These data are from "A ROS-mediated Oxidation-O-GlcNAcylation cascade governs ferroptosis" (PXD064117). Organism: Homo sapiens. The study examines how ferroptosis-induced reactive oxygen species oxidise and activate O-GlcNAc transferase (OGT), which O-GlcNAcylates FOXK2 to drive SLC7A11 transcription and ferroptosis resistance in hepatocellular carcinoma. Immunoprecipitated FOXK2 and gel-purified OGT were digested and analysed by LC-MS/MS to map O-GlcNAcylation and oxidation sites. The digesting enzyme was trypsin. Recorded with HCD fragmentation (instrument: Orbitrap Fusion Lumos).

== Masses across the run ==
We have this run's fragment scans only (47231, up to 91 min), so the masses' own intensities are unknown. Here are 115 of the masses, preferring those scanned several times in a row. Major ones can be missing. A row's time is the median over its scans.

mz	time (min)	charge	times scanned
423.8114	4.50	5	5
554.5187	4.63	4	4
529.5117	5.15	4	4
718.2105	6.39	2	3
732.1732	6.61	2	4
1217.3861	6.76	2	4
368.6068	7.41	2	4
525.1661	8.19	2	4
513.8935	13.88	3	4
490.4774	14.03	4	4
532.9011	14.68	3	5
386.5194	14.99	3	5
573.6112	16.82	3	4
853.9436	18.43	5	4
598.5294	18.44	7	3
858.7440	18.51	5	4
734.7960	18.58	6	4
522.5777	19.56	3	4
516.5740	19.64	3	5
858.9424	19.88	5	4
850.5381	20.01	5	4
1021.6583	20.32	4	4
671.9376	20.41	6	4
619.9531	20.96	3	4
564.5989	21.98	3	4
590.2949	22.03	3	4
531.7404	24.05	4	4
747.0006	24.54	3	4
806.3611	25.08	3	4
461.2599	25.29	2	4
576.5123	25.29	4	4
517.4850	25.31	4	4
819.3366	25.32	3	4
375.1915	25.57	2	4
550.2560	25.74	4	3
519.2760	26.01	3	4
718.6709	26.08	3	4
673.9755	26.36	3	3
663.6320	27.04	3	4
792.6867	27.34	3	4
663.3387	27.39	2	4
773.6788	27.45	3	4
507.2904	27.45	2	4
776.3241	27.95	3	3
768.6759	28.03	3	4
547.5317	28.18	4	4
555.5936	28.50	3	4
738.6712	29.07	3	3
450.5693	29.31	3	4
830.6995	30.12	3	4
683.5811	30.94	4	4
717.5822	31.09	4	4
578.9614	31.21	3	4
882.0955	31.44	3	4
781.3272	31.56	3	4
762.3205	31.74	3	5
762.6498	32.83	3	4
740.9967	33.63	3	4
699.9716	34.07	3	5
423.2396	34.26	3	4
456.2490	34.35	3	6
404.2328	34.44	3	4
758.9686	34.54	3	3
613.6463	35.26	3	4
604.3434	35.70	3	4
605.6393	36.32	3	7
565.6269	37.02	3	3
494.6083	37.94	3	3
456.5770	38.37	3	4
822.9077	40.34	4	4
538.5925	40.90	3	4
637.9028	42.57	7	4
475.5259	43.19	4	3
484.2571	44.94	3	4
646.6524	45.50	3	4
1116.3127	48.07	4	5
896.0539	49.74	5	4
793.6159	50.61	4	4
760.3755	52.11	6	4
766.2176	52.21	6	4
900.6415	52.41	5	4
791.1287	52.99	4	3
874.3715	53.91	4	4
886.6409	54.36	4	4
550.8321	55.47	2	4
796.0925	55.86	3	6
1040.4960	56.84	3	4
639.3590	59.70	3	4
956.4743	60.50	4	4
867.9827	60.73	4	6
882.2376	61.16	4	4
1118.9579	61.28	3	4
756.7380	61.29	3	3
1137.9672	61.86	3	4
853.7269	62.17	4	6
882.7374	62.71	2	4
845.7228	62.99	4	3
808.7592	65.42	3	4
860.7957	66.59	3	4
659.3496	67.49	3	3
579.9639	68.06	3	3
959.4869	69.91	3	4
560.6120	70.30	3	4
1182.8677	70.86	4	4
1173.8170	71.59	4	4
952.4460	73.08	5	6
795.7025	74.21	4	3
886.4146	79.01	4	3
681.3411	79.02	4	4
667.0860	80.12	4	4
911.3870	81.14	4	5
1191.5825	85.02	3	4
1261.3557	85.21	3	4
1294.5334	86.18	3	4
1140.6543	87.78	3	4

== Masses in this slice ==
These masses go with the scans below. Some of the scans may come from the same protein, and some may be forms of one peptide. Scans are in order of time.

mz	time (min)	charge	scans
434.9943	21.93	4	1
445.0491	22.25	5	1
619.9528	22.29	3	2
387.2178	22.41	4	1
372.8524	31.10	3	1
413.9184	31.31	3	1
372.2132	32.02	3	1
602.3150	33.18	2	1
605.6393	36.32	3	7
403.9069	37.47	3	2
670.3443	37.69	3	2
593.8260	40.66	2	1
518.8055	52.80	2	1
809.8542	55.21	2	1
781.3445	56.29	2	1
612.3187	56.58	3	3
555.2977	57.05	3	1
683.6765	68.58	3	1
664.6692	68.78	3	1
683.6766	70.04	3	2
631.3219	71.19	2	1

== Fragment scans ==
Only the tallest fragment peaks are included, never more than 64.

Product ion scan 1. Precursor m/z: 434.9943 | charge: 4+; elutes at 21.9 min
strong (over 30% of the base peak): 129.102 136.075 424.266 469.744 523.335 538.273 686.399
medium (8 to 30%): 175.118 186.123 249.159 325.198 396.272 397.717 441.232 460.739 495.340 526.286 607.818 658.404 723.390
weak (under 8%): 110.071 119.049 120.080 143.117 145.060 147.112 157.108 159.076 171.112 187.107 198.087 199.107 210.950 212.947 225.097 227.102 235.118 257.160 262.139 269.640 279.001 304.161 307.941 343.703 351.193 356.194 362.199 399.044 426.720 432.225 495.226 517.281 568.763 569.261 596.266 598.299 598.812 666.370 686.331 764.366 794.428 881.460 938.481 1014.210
Peaks accounted for: 175.118 (y1 +R); 304.161 (y2 +E); 538.273 (y4 +PH); 269.640 (y4²⁺); 666.370 (y5 +K); 723.390 (y6 +G); 362.199 (y6²⁺); 794.428 (y7 +A); 397.717 (y7²⁺); 881.460 (y8 +S); 441.232 (y8²⁺); 938.481 (y9 +G); 469.744 (y9²⁺); 526.286 (y10²⁺ +I); 351.193 (y10³⁺); 607.818 (y11²⁺ +Y); 325.198 (b3 +RPA); 424.266 (b4 +V); 523.335 (b5 +V); 686.399 (b6 +Y); 343.703 (b6²⁺); 157.108 (y1-H2O); 432.225 (y8-H2O²⁺); 460.739 (y9-H2O²⁺); 517.281 (y10-H2O²⁺); 598.812 (y11-H2O²⁺); 396.272 (a4); 495.340 (a5); 658.404 (a6); 143.117 (int AV-CO); 145.060 (int GS); 159.076 (int SA); 171.112 (int AV); 186.123 (int GK); 235.118 (int PH); 257.160 (int AGK); 110.071 (H immonium); 136.075 (Y immonium)
Best hit: RPAVVYIGSAGKPHER (99%)

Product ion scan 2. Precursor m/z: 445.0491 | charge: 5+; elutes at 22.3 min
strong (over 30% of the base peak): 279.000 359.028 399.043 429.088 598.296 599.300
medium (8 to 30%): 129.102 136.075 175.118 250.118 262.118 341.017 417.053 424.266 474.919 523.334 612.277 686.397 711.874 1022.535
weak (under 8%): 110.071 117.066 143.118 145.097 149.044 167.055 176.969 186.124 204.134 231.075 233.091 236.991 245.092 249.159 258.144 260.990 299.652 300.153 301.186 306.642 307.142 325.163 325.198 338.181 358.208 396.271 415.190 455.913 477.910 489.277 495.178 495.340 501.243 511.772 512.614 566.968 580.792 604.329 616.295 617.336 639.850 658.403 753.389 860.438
Against scan 1, the neutral mass is about 484.26 Da heavier. Recurring here: scan 1's b3, b4, b5 and b6. Moved by the same mass, divided by the ion's charge: scan 1's y4 to 1022.535 (y8 here), y4²⁺ to 511.772 (y8²⁺ here), y6²⁺ to 604.329 (y10²⁺ here), y7²⁺ to 639.850 (y11²⁺ here), y9²⁺ to 711.874 (y13²⁺ here).
Peaks accounted for: 1022.535 (y8); 511.772 (y8²⁺); 604.329 (y10²⁺ +GK); 639.850 (y11²⁺ +A); 455.913 (y12³⁺ +S); 711.874 (y13²⁺ +G); 474.919 (y13³⁺); 512.614 (y14³⁺ +I); 566.968 (y15³⁺ +Y); 325.198 (b3 +RPA); 424.266 (b4 +V); 523.334 (b5 +V); 686.397 (b6 +Y); 129.102 (y1-H2O); 258.144 (y2-NH3); 396.271 (a4); 495.340 (a5); 658.403 (a6); 110.071 (H immonium); 136.075 (Y immonium)
Best hit: RPAVVYIGSAGKPHERVEQK (90%)

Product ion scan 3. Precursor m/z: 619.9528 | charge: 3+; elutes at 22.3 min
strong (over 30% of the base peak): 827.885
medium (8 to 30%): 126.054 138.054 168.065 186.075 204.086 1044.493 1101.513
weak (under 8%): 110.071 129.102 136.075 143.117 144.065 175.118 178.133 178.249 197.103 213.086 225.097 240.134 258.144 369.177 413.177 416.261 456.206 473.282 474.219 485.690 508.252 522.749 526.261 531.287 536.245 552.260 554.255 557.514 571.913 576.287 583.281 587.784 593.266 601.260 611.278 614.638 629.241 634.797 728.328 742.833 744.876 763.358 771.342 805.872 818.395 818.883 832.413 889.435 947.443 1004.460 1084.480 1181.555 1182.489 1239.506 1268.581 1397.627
Peaks accounted for: 175.118 (y1 +R); 416.261 (y3 +QI); 1044.493 (y9); 522.749 (y9²⁺); 1181.555 (y10 +H); 1268.581 (y11 +S); 634.797 (y11²⁺); 1397.627 (y12 +E); 258.144 (b2 +KE); 474.219 (b4 +ES); 611.278 (b5 +H); 1239.506 (b11); 240.134 (b2-H2O); 369.177 (b3-H2O); 456.206 (b4-H2O); 593.266 (b5-H2O); 583.281 (a5); 138.054 (oxonium HexNAc fragment); 144.065 (oxonium HexNAc fragment); 168.065 (oxonium HexNAc-2H2O); 186.075 (oxonium HexNAc-H2O); 204.086 (oxonium HexNAc); 552.260 (Y0³⁺); 827.885 (Y0²⁺); 197.103 (int SH-CO); 225.097 (int SH); 110.071 (H immonium)
Best hit: KEESHSNDQSPQIR + O-linked sugar of composition HexNAc1 (+203.079 Da) (site open) (90%)

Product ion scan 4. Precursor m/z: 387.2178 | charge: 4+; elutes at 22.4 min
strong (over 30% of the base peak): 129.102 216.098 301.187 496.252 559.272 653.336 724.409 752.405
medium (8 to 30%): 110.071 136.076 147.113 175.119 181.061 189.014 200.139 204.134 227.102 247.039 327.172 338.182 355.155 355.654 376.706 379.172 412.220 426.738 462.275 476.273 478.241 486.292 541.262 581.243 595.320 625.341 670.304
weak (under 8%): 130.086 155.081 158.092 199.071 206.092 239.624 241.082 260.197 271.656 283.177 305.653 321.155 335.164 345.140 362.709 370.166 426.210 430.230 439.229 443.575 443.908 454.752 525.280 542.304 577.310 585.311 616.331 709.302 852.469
Peaks accounted for: 175.119 (y1 +R); 338.182 (y2 +Y); 439.229 (y3 +T); 496.252 (y4 +G); 595.320 (y5 +V); 200.139 (b2 +AK); 625.341 (b6); 724.409 (b7 +V); 362.709 (b7²⁺); 852.469 (b8 +Q); 426.738 (b8²⁺); 476.273 (b9²⁺ +V); 158.092 (y1-NH3); 321.155 (y2-NH3); 478.241 (y4-H2O); 239.624 (y4-H2O²⁺); 577.310 (y5-H2O); 616.331 (y11-H2O²⁺); 283.177 (int KPG); 426.210 (int PGDR); 525.280 (int PGDRV); 653.336 (int PGDRVQ); 136.076 (Y immonium)
Best hit: AKPGDRVQVVGTYR (99%)
Looks chimeric with: SQEEPGK, 2+, precursor 387.68. Ions: 147.113 (y1); 204.134 (y2); 216.098 (b2); 301.187 (y3); 345.140 (b3); 430.230 (y4); 559.272 (y5)

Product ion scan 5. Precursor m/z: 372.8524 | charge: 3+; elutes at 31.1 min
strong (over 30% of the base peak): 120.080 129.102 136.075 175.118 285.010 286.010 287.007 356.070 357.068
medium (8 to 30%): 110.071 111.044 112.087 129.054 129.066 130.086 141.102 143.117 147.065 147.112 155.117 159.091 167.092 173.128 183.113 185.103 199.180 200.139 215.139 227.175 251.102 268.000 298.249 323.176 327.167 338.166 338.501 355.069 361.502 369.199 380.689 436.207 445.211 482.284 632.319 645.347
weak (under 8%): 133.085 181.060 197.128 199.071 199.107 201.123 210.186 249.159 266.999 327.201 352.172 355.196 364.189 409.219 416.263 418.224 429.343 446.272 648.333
Peaks accounted for: 175.118 (y1 +R); 369.199 (y2 +H[Carbamidomethyl]); 185.103 (y2²⁺); 482.284 (y3 +I); 645.347 (y4 +Y); 323.176 (y4²⁺); 380.689 (y5²⁺ +D); 445.211 (y6²⁺ +E); 352.172 (y2-NH3); 436.207 (y6-H2O²⁺); 200.139 (a2); 110.071 (H immonium); 112.087 (R-NH3 immonium); 136.075 (Y immonium)
Best hit: NIEDYIH[Carbamidomethyl]R (90%)

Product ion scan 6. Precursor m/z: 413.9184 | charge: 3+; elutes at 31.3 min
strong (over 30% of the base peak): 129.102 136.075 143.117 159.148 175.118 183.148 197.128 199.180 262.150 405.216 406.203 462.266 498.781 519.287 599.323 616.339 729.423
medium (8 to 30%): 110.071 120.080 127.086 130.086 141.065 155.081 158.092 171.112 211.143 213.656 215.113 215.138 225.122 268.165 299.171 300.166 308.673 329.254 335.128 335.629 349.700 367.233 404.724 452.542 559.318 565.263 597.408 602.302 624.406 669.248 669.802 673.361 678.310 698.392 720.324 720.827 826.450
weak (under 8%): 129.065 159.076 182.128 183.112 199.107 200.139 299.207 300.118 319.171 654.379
Peaks accounted for: -
Best hit: unknown

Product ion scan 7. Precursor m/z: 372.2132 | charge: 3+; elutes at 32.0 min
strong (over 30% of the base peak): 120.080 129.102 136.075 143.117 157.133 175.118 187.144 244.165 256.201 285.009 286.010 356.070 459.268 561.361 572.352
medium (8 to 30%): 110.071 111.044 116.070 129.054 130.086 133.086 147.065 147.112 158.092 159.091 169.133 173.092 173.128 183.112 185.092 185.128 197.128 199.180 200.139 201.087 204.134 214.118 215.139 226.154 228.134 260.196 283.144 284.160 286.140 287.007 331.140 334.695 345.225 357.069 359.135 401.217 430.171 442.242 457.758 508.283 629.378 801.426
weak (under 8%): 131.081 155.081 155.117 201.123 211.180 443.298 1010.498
Peaks accounted for: 147.112 (y1 +K); 244.165 (y2 +P); 443.298 (y4 +AK); 629.378 (y5 +W); 801.426 (y6 +D[Carbamidomethyl]); 401.217 (y6²⁺); 457.758 (y7²⁺ +L); 508.283 (y8²⁺ +T); 201.123 (b2 +VT); 129.102 (y1-H2O); 130.086 (y1-NH3); 226.154 (y2-H2O); 183.112 (b2-H2O); 173.128 (a2); 159.091 (W immonium)
Best hit: VTLD[Carbamidomethyl]WAKPK (40%); alternatively something unlisted (60%)

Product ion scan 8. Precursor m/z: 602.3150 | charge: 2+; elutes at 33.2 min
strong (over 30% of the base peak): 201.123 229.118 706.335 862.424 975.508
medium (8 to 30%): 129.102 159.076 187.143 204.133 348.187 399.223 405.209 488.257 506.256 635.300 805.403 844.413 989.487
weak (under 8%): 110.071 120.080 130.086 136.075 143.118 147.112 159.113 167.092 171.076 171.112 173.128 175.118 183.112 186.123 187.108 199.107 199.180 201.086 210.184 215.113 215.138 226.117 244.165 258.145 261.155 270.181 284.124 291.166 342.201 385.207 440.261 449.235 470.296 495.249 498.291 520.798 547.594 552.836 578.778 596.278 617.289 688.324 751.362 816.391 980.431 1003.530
Peaks accounted for: 147.112 (y1 +K); 204.133 (y2 +G); 291.166 (y3 +S); 348.187 (y4 +G); 449.235 (y5 +T); 635.300 (y6 +E[Carbamidomethyl]); 706.335 (y7 +A); 805.403 (y8 +V); 862.424 (y9 +G); 975.508 (y10 +I); 488.257 (y10²⁺); 229.118 (b2 +DI); 342.201 (b3 +I); 399.223 (b4 +G); 498.291 (b5 +V); 129.102 (y1-H2O); 130.086 (y1-NH3); 186.123 (y2-H2O); 187.108 (y2-NH3); 617.289 (y6-H2O); 688.324 (y7-H2O); 844.413 (y9-H2O); 201.123 (a2); 470.296 (a5); 143.118 (int IG-CO); 159.076 (int TG); 171.112 (int IG); 270.181 (int IGV)
Best hit: DIIGVAE[Carbamidomethyl]TGSGK (55%); alternatively something unlisted (45%)

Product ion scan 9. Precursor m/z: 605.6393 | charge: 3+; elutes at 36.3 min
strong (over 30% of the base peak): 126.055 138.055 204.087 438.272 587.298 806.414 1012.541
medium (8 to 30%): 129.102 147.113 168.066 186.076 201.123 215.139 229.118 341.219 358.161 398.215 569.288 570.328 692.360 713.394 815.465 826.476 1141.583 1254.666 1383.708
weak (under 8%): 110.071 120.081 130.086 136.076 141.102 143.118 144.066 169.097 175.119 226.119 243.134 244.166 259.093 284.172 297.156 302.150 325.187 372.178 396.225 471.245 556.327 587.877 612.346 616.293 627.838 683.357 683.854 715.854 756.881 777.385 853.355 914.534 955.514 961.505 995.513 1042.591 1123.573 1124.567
Peaks accounted for: 147.113 (y1 +K); 284.172 (y2 +H); 398.215 (y3 +N); 612.346 (y5 +TL); 713.394 (y6 +T); 826.476 (y7 +I); 955.514 (y8 +E); 1012.541 (y9 +G); 1141.583 (y10 +E); 1254.666 (y11 +L); 627.838 (y11²⁺); 1383.708 (y12 +E); 692.360 (y12²⁺); 756.881 (y13²⁺ +E); 229.118 (b2 +VE); 358.161 (b3 +E); 471.245 (b4 +L); 129.102 (y1-H2O); 130.086 (y1-NH3); 995.513 (y9-NH3); 1123.573 (y10-H2O); 1124.567 (y10-NH3); 683.357 (y12-H2O²⁺); 201.123 (a2); 138.055 (oxonium HexNAc fragment); 144.066 (oxonium HexNAc fragment); 168.066 (oxonium HexNAc-2H2O); 186.076 (oxonium HexNAc-H2O); 204.087 (oxonium HexNAc); 806.414 (Y0²⁺); 215.139 (int IT); 243.134 (int EL); 259.093 (int EE); 372.178 (int EEL); 110.071 (H immonium); 683.854 (y12-H2O²⁺ iso1)
Best hit: VEELEGEITTLNHK, carrying O-linked sugar of composition HexNAc1 (+203.079 Da) at an undetermined site (90%)

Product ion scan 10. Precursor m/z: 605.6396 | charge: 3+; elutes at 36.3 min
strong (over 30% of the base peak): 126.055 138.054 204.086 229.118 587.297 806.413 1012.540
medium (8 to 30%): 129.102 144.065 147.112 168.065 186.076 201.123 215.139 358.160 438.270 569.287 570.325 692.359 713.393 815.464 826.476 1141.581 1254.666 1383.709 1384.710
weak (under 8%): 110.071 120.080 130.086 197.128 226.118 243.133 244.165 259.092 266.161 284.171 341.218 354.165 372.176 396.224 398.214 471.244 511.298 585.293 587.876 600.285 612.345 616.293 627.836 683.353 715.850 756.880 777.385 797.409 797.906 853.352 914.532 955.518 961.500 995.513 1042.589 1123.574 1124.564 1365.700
Peaks accounted for: 147.112 (y1 +K); 284.171 (y2 +H); 398.214 (y3 +N); 511.298 (y4 +L); 612.345 (y5 +T); 713.393 (y6 +T); 826.476 (y7 +I); 955.518 (y8 +E); 1012.540 (y9 +G); 1141.581 (y10 +E); 1254.666 (y11 +L); 627.836 (y11²⁺); 1383.709 (y12 +E); 692.359 (y12²⁺); 756.880 (y13²⁺ +E); 229.118 (b2 +VE); 358.160 (b3 +E); 471.244 (b4 +L); 600.285 (b5 +E); 129.102 (y1-H2O); 130.086 (y1-NH3); 266.161 (y2-H2O); 995.513 (y9-NH3); 1123.574 (y10-H2O); 1124.564 (y10-NH3); 1365.700 (y12-H2O); 683.353 (y12-H2O²⁺); 201.123 (a2); 138.054 (oxonium HexNAc fragment); 144.065 (oxonium HexNAc fragment); 168.065 (oxonium HexNAc-2H2O); 186.076 (oxonium HexNAc-H2O); 204.086 (oxonium HexNAc); 806.413 (Y0²⁺); 197.128 (int IT-H2O); 215.139 (int IT); 243.133 (int EL); 259.092 (int EE); 354.165 (int EEL-H2O); 372.176 (int EEL); 110.071 (H immonium); 1384.710 (y12 iso1)
Best hit: VEELEGEITTLNHK with O-linked sugar of composition HexNAc1 (+203.079 Da) (unlocalised) (90%)

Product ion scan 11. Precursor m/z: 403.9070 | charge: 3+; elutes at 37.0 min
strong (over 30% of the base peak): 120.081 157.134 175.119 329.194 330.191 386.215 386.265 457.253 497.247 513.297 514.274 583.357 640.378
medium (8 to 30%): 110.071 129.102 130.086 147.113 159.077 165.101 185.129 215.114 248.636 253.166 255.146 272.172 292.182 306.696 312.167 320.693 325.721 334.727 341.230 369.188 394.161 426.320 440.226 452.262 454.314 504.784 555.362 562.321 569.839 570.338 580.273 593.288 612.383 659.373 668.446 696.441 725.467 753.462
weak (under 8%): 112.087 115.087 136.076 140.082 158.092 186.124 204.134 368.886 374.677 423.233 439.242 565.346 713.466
Peaks accounted for: 175.119 (y1 +R); 272.172 (y2 +P); 329.194 (y3 +G); 165.101 (y3²⁺); 457.253 (y4 +Q); 570.338 (y5 +L); 513.297 (y8²⁺ +RLE[Carbamidomethyl]); 569.839 (y9²⁺ +I); 185.129 (b2 +AI); 341.230 (b3 +R); 454.314 (b4 +L); 640.378 (b5 +E[Carbamidomethyl]); 320.693 (b5²⁺); 753.462 (b6 +L); 158.092 (y1-NH3); 255.146 (y2-NH3); 312.167 (y3-NH3); 439.242 (y4-H2O); 440.226 (y4-NH3); 504.784 (y8-NH3²⁺); 157.134 (a2); 426.320 (a4); 612.383 (a5); 725.467 (a6); 112.087 (R-NH3 immonium)
Best hit: AIRLE[Carbamidomethyl]LQGPR (90%)

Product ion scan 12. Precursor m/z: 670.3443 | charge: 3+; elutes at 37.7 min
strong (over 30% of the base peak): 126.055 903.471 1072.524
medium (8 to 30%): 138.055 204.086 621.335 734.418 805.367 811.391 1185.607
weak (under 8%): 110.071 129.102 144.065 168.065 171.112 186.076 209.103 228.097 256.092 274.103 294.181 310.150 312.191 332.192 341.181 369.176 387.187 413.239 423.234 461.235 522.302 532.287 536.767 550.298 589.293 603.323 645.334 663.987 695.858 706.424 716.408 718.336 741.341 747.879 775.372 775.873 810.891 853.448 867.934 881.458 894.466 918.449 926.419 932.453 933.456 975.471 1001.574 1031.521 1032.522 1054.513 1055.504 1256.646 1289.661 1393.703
Peaks accounted for: 332.192 (y3 +GQK); 461.235 (y4 +E); 589.293 (y5 +Q); 718.336 (y6 +E); 805.367 (y7 +S); 918.449 (y8 +L); 975.471 (y9 +G); 1072.524 (y10 +P); 536.767 (y10²⁺); 1185.607 (y11 +L); 1256.646 (y12 +A); 1393.703 (y13 +H); 747.879 (y14²⁺ +T); 312.191 (b3 +TPL); 413.239 (b4 +T); 550.298 (b5 +H); 621.335 (b6 +A); 734.418 (b7 +L); 1001.574 (b10 +PGL); 129.102 (y1-H2O); 1054.513 (y10-H2O); 1055.504 (y10-NH3); 294.181 (b3-H2O); 532.287 (b5-H2O); 603.323 (b6-H2O); 716.408 (b7-H2O); 171.112 (a2); 522.302 (a5); 706.424 (a7); 138.055 (oxonium HexNAc fragment); 144.065 (oxonium HexNAc fragment); 168.065 (oxonium HexNAc-2H2O); 186.076 (oxonium HexNAc-H2O); 204.086 (oxonium HexNAc); 903.471 (Y0²⁺); 209.103 (int HA); 310.150 (int THA); 387.187 (int GLSE); 423.234 (int LTHA); 110.071 (H immonium)
Best hit: TPLTHALPGLSEQEGQK with O-linked sugar of composition HexNAc1 (+203.079 Da); the site is not settled (90%)

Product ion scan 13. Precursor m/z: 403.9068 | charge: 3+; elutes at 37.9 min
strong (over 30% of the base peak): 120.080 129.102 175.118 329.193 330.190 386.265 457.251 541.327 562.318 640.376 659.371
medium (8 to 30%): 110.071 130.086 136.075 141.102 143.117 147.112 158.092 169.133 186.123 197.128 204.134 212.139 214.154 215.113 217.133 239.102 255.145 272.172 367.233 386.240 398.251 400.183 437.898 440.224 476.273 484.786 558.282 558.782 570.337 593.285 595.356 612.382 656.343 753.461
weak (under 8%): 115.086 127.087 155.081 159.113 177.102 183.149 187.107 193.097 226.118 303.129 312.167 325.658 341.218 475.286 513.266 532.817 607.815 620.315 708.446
Same precursor as scan 11. A modification may sit on another residue here, which would move the fragments between the two sites. Shared peaks include that scan's b5, b6, y1, y2, y3, y4 and y5.
Peaks accounted for: 175.118 (y1 +R); 272.172 (y2 +P); 329.193 (y3 +G); 457.251 (y4 +Q); 570.337 (y5 +L); 484.786 (y8²⁺ +RLE); 541.327 (y9²⁺ +I); 398.251 (b3 +[Carbamidomethyl]-AIR); 640.376 (b5 +LE); 753.461 (b6 +L); 158.092 (y1-NH3); 255.145 (y2-NH3); 312.167 (y3-NH3); 440.224 (y4-NH3); 476.273 (y8-NH3²⁺); 532.817 (y9-NH3²⁺); 214.154 (a2); 612.382 (a5)
Best hit: [Carbamidomethyl]-AIRLELQGPR (80%); alternatively something unlisted (20%)

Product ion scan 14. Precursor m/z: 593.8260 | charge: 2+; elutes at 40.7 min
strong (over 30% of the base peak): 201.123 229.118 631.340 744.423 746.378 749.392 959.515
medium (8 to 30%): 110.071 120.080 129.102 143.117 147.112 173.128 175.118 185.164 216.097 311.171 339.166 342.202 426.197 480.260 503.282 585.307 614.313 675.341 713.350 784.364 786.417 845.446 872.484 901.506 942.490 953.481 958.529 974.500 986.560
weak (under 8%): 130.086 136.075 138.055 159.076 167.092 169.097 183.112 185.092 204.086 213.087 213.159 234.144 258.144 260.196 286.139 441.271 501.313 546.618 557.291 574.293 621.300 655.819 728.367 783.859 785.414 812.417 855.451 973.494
Peaks accounted for: 175.118 (y1 +R); 574.293 (y5); 675.341 (y6 +T); 746.378 (y7 +A); 845.446 (y8 +V); 958.529 (y9 +L); 229.118 (b2 +DI); 342.202 (b3 +L); 441.271 (b4 +V); 728.367 (y7-H2O); 201.123 (a2); 585.307 (parent-NH3²⁺)
Best hit: DILVATD[Carbamidomethyl]VAGR (70%); alternatively something unlisted (30%)

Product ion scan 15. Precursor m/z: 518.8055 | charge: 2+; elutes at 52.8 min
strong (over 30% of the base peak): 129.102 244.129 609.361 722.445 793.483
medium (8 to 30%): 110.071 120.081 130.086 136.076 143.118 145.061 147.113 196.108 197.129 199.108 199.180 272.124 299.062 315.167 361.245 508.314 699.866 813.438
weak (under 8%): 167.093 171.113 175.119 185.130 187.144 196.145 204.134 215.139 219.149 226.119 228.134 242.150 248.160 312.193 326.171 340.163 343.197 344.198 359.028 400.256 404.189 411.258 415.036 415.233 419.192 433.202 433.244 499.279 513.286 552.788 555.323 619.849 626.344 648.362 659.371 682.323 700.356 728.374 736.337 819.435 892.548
Peaks accounted for: 147.113 (y1 +K); 248.160 (y2 +T); 361.245 (y3 +L); 508.314 (y4 +F); 609.361 (y5 +T); 722.445 (y6 +I); 793.483 (y7 +A); 892.548 (y8 +V); 145.061 (b2 +SG); 244.129 (b3 +V); 315.167 (b4 +A); 129.102 (y1-H2O); 130.086 (y1-NH3); 226.119 (b3-H2O); 143.118 (int VA-CO); 171.113 (int VA); 185.130 (int AI); 187.144 (int IT-CO); 197.129 (int IT-H2O); 215.139 (int IT); 228.134 (int GVA); 433.244 (int AITF); 120.081 (F immonium)
Best hit: SGVAITFLTK (99%)

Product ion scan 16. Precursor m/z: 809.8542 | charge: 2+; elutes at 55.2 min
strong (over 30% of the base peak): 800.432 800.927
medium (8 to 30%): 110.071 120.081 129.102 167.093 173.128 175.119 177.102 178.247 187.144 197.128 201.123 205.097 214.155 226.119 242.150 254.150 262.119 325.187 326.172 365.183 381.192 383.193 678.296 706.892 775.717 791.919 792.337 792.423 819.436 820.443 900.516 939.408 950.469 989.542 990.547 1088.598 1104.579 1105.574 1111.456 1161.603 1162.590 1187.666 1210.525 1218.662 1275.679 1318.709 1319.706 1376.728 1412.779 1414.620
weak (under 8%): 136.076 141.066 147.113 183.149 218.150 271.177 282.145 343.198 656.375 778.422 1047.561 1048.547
Peaks accounted for: 147.113 (y1 +K); 218.150 (y2 +A); 678.296 (y6); 792.337 (y7 +N); 939.408 (y8 +F); 1111.456 (y9 +D[Carbamidomethyl]); 1210.525 (y10 +V); 1414.620 (y12 +GF); 205.097 (b2 +GF); 262.119 (b3 +G); 129.102 (y1-H2O); 201.123 (y2-NH3); 177.102 (a2); 120.081 (F immonium)
Best hit: GFGFVD[Carbamidomethyl]FNSEEDAK (90%)

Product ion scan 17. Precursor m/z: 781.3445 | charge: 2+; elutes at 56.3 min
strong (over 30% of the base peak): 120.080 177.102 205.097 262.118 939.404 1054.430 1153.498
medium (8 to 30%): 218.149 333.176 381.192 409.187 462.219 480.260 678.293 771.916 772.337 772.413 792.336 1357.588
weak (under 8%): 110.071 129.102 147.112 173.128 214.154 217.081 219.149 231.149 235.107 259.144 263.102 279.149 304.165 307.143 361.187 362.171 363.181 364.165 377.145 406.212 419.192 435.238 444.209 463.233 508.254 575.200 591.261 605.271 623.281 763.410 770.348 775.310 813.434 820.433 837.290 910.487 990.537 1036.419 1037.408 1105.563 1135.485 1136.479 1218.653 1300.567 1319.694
Against scan 16, this peptide measures about 57.02 Da lighter. Shared peaks include that scan's b2, b3, y1, y2, y6, y7 and y8. Moved by the same mass: scan 16's y9 to 1054.430, y10 to 1153.498, y12 to 1357.588.
Peaks accounted for: 147.112 (y1 +K); 218.149 (y2 +A); 333.176 (y3 +D); 462.219 (y4 +E); 591.261 (y5 +E); 678.293 (y6 +S); 792.336 (y7 +N); 939.404 (y8 +F); 1054.430 (y9 +D); 1153.498 (y10 +V); 1300.567 (y11 +F); 1357.588 (y12 +G); 205.097 (b2 +GF); 262.118 (b3 +G); 409.187 (b4 +F); 508.254 (b5 +V); 623.281 (b6 +D); 770.348 (b7 +F); 129.102 (y1-H2O); 444.209 (y4-H2O); 775.310 (y7-NH3); 1036.419 (y9-H2O); 1037.408 (y9-NH3); 1135.485 (y10-H2O); 1136.479 (y10-NH3); 605.271 (b6-H2O); 177.102 (a2); 381.192 (a4); 480.260 (a5); 772.337 (parent-H2O²⁺); 217.081 (int SE); 235.107 (int DF-CO); 263.102 (int DF); 304.165 (int GFV); 362.171 (int FVD); 377.145 (int DFN); 419.192 (int GFVD); 120.080 (F immonium)
Best hit: GFGFVDFNSEEDAK (99%)

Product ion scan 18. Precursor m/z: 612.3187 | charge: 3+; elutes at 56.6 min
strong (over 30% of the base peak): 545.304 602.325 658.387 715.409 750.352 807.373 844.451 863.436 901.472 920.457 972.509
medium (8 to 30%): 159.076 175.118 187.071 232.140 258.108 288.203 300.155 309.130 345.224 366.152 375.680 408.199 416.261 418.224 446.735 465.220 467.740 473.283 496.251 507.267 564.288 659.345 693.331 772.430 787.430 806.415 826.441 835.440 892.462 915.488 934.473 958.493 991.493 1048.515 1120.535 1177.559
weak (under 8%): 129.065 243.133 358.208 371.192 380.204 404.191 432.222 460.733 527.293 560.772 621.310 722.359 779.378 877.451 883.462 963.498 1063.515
Peaks accounted for: -
Best hit: no confident match

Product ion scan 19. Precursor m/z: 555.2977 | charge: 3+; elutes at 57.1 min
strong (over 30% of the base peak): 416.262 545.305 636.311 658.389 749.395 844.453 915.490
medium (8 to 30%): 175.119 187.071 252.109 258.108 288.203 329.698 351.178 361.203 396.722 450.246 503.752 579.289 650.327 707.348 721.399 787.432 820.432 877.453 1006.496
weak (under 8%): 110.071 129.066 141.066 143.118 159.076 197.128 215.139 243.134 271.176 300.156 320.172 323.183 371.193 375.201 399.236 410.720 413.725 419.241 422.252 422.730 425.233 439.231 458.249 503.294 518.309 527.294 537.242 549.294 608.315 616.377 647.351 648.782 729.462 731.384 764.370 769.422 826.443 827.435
Peaks accounted for: -
Best hit: none found

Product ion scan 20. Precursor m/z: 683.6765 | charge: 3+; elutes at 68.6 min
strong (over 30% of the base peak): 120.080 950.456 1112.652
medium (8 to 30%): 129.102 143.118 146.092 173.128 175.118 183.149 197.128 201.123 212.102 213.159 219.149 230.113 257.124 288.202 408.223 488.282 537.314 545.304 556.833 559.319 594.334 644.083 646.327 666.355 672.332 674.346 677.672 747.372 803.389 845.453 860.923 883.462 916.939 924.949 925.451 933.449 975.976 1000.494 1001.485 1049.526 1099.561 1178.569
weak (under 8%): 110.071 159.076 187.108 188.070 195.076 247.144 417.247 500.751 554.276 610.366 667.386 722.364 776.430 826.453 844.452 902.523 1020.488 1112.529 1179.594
Peaks accounted for: 175.118 (y1 +R); 288.202 (y2 +I); 417.247 (y3 +E); 488.282 (y4 +A); 559.319 (y5 +A); 674.346 (y6 +D); 803.389 (y7 +E); 950.456 (y8 +F); 1049.526 (y9 +V); 1178.569 (y10 +E); 860.923 (y14²⁺); 924.949 (y15²⁺ +Q); 201.123 (b2 +VT); 1000.494 (b8); 500.751 (b8²⁺); 1099.561 (b9 +V); 173.128 (a2); 677.672 (parent-H2O³⁺); 120.080 (F immonium); 925.451 (y15²⁺ iso1)
Best hit: VTQD[Carbamidomethyl]ELKEVFEDAAEIR (35%); alternatively VTQDE[Carbamidomethyl]LKEVFEDAAEIR (30%); alternatively VTQDELK[Carbamidomethyl]EVFEDAAEIR (10%); alternatively something unlisted (25%)
The site of the modification is ambiguous.

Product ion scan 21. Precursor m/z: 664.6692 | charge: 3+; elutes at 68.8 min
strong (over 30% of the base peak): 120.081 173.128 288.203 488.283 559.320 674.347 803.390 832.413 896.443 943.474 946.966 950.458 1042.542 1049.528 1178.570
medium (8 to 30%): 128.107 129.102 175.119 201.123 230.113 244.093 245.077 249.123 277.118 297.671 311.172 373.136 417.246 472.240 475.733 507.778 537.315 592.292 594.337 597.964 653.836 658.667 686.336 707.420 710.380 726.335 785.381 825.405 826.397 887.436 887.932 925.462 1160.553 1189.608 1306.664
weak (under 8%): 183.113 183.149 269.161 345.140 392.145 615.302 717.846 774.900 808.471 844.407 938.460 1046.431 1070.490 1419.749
Peaks accounted for: 175.119 (y1 +R); 288.203 (y2 +I); 417.246 (y3 +E); 488.283 (y4 +A); 559.320 (y5 +A); 674.347 (y6 +D); 803.390 (y7 +E); 950.458 (y8 +F); 475.733 (y8²⁺); 1049.528 (y9 +V); 1178.570 (y10 +E); 1306.664 (y11 +K); 653.836 (y11²⁺); 1419.749 (y12 +L); 710.380 (y12²⁺); 774.900 (y13²⁺ +E); 832.413 (y14²⁺ +D); 896.443 (y15²⁺ +Q); 597.964 (y15³⁺); 946.966 (y16²⁺ +T); 201.123 (b2 +VT); 686.336 (b6); 943.474 (b8 +KE); 472.240 (b8²⁺); 1042.542 (b9 +V); 1189.608 (b10 +F); 785.381 (y7-H2O); 1160.553 (y10-H2O); 887.436 (y15-H2O²⁺); 887.932 (y15-NH3²⁺); 938.460 (y16-NH3²⁺); 183.113 (b2-H2O); 311.172 (b3-H2O); 925.462 (b8-H2O); 173.128 (a2); 658.667 (parent-H2O³⁺); 230.113 (int TQ); 244.093 (int QD); 245.077 (int DE); 249.123 (int FE-CO); 277.118 (int FE); 345.140 (int TQD); 373.136 (int QDE); 392.145 (int FED); 120.081 (F immonium)
Best hit: VTQDELKEVFEDAAEIR (99%)

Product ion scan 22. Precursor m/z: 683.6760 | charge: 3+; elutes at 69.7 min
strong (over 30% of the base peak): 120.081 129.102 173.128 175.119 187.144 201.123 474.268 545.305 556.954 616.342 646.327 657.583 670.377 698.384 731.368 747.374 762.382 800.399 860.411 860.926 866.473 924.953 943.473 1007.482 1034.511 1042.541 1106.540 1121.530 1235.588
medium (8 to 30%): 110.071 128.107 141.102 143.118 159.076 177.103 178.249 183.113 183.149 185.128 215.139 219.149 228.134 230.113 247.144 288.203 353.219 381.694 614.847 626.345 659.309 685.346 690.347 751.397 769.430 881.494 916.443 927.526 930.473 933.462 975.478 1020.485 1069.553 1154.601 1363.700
Compared with scan 21, the neutral mass is about 57.02 Da heavier. The peaks in common include that scan's b2, b8, b9, y1 and y2. Shifted by that mass: that scan's y3 to 474.268, y4 to 545.305, y5 to 616.342, y6 to 731.368, y7 to 860.411.
Peaks accounted for: 175.119 (y1 +R); 288.203 (y2 +I); 474.268 (y3 +E[Carbamidomethyl]); 545.305 (y4 +A); 616.342 (y5 +A); 731.368 (y6 +D); 860.411 (y7 +E); 1007.482 (y8 +F); 1106.540 (y9 +V); 1235.588 (y10 +E); 860.926 (y14²⁺); 924.953 (y15²⁺ +Q); 975.478 (y16²⁺ +T); 201.123 (b2 +VT); 943.473 (b8); 1042.541 (b9 +V); 916.443 (y15-NH3²⁺); 183.113 (b2-H2O); 173.128 (a2); 219.149 (int VF-CO); 230.113 (int TQ); 247.144 (int VF); 120.081 (F immonium)
Best hit: VTQDELKEVFEDAAE[Carbamidomethyl]IR (90%)

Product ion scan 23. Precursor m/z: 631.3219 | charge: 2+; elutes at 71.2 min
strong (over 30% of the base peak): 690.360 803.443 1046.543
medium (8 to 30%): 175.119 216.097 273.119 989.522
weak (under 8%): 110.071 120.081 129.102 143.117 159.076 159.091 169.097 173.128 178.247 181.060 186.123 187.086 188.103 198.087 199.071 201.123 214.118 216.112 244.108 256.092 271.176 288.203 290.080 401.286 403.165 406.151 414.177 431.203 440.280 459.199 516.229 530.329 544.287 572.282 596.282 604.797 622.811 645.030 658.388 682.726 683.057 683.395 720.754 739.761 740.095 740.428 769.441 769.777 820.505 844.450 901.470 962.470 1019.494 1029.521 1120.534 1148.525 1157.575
Peaks accounted for: 175.119 (y1 +R); 288.203 (y2 +L); 401.286 (y3 +L); 530.329 (y4 +E); 690.360 (y5 +C[Carbamidomethyl]); 803.443 (y6 +L); 989.522 (y7 +W); 1046.543 (y8 +G); 216.097 (b2 +SQ); 273.119 (b3 +G); 459.199 (b4 +W); 572.282 (b5 +L); 271.176 (y2-NH3); 1029.521 (y8-NH3); 1157.575 (y9-NH3); 198.087 (b2-H2O); 199.071 (b2-NH3); 256.092 (b3-NH3); 188.103 (a2); 431.203 (a4); 544.287 (a5); 622.811 (parent-NH3²⁺); 216.112 (int GW-CO); 244.108 (int GW); 290.080 (int C[Carbamidomethyl]E); 403.165 (int LC[Carbamidomethyl]E); 159.091 (W immonium)
Best hit: SQGWLC[Carbamidomethyl]ELLR (99%)

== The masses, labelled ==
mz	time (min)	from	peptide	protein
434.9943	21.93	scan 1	RPAVVYIGSAGKPHER	DDX23
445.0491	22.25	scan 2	RPAVVYIGSAGKPHERVEQK	DDX23
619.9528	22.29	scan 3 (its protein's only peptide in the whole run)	KEESHSNDQSPQIR, carrying O-linked sugar of composition HexNAc1 (+203.079 Da) at an undetermined site	EML4 (rests on one peptide)
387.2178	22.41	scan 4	AKPGDRVQVVGTYR	MCM3
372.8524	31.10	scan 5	NIEDYIH[Carbamidomethyl]R	DDX23
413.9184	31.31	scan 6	unknown	-
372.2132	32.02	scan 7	VTLD[Carbamidomethyl]WAKPK (only a guess)	NCL, if the peptide is right
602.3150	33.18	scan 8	DIIGVAE[Carbamidomethyl]TGSGK (uncertain)	DDX23, if the peptide is right
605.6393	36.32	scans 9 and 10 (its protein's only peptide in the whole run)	VEELEGEITTLNHK and O-linked sugar of composition HexNAc1 (+203.079 Da), position not fixed by the fragments	BST2 (rests on one peptide)
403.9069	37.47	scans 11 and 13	AIRLE[Carbamidomethyl]LQGPR	NCL
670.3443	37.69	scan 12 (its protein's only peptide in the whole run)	TPLTHALPGLSEQEGQK, carrying O-linked sugar of composition HexNAc1 (+203.079 Da) at an undetermined site	GPC1 (rests on one peptide)
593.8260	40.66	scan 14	DILVATD[Carbamidomethyl]VAGR (uncertain)	DDX23, if the peptide is right
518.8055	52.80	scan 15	SGVAITFLTK	DDX23
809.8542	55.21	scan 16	GFGFVD[Carbamidomethyl]FNSEEDAK	NCL
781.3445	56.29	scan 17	GFGFVDFNSEEDAK	NCL
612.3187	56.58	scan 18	unknown	-
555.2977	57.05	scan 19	unknown	-
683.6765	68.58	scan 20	VTQD[Carbamidomethyl]ELKEVFEDAAEIR (only a guess)	NCL, if the peptide is right
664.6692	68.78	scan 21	VTQDELKEVFEDAAEIR	NCL
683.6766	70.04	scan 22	VTQDELKEVFEDAAE[Carbamidomethyl]IR	NCL
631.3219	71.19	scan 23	SQGWLC[Carbamidomethyl]ELLR	SATB2 (or a close relative)

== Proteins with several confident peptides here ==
- Scans 1, 2, 5 and 15: 4 peptides of Probable ATP-dependent RNA helicase DDX23 (DDX23, Q9BUQ8). These scans cover residues 623-642, 744-751 and 761-770 of its 820 residues. Scans 8 and 14 may belong here too.
- Scans 11, 16, 17, 21 and 22: 3 peptides of Nucleolin (NCL, P19338). These scans cover residues 404-420, 552-561 and 611-624 of its 710 residues. Scans 7, 13 and 20 may belong here too.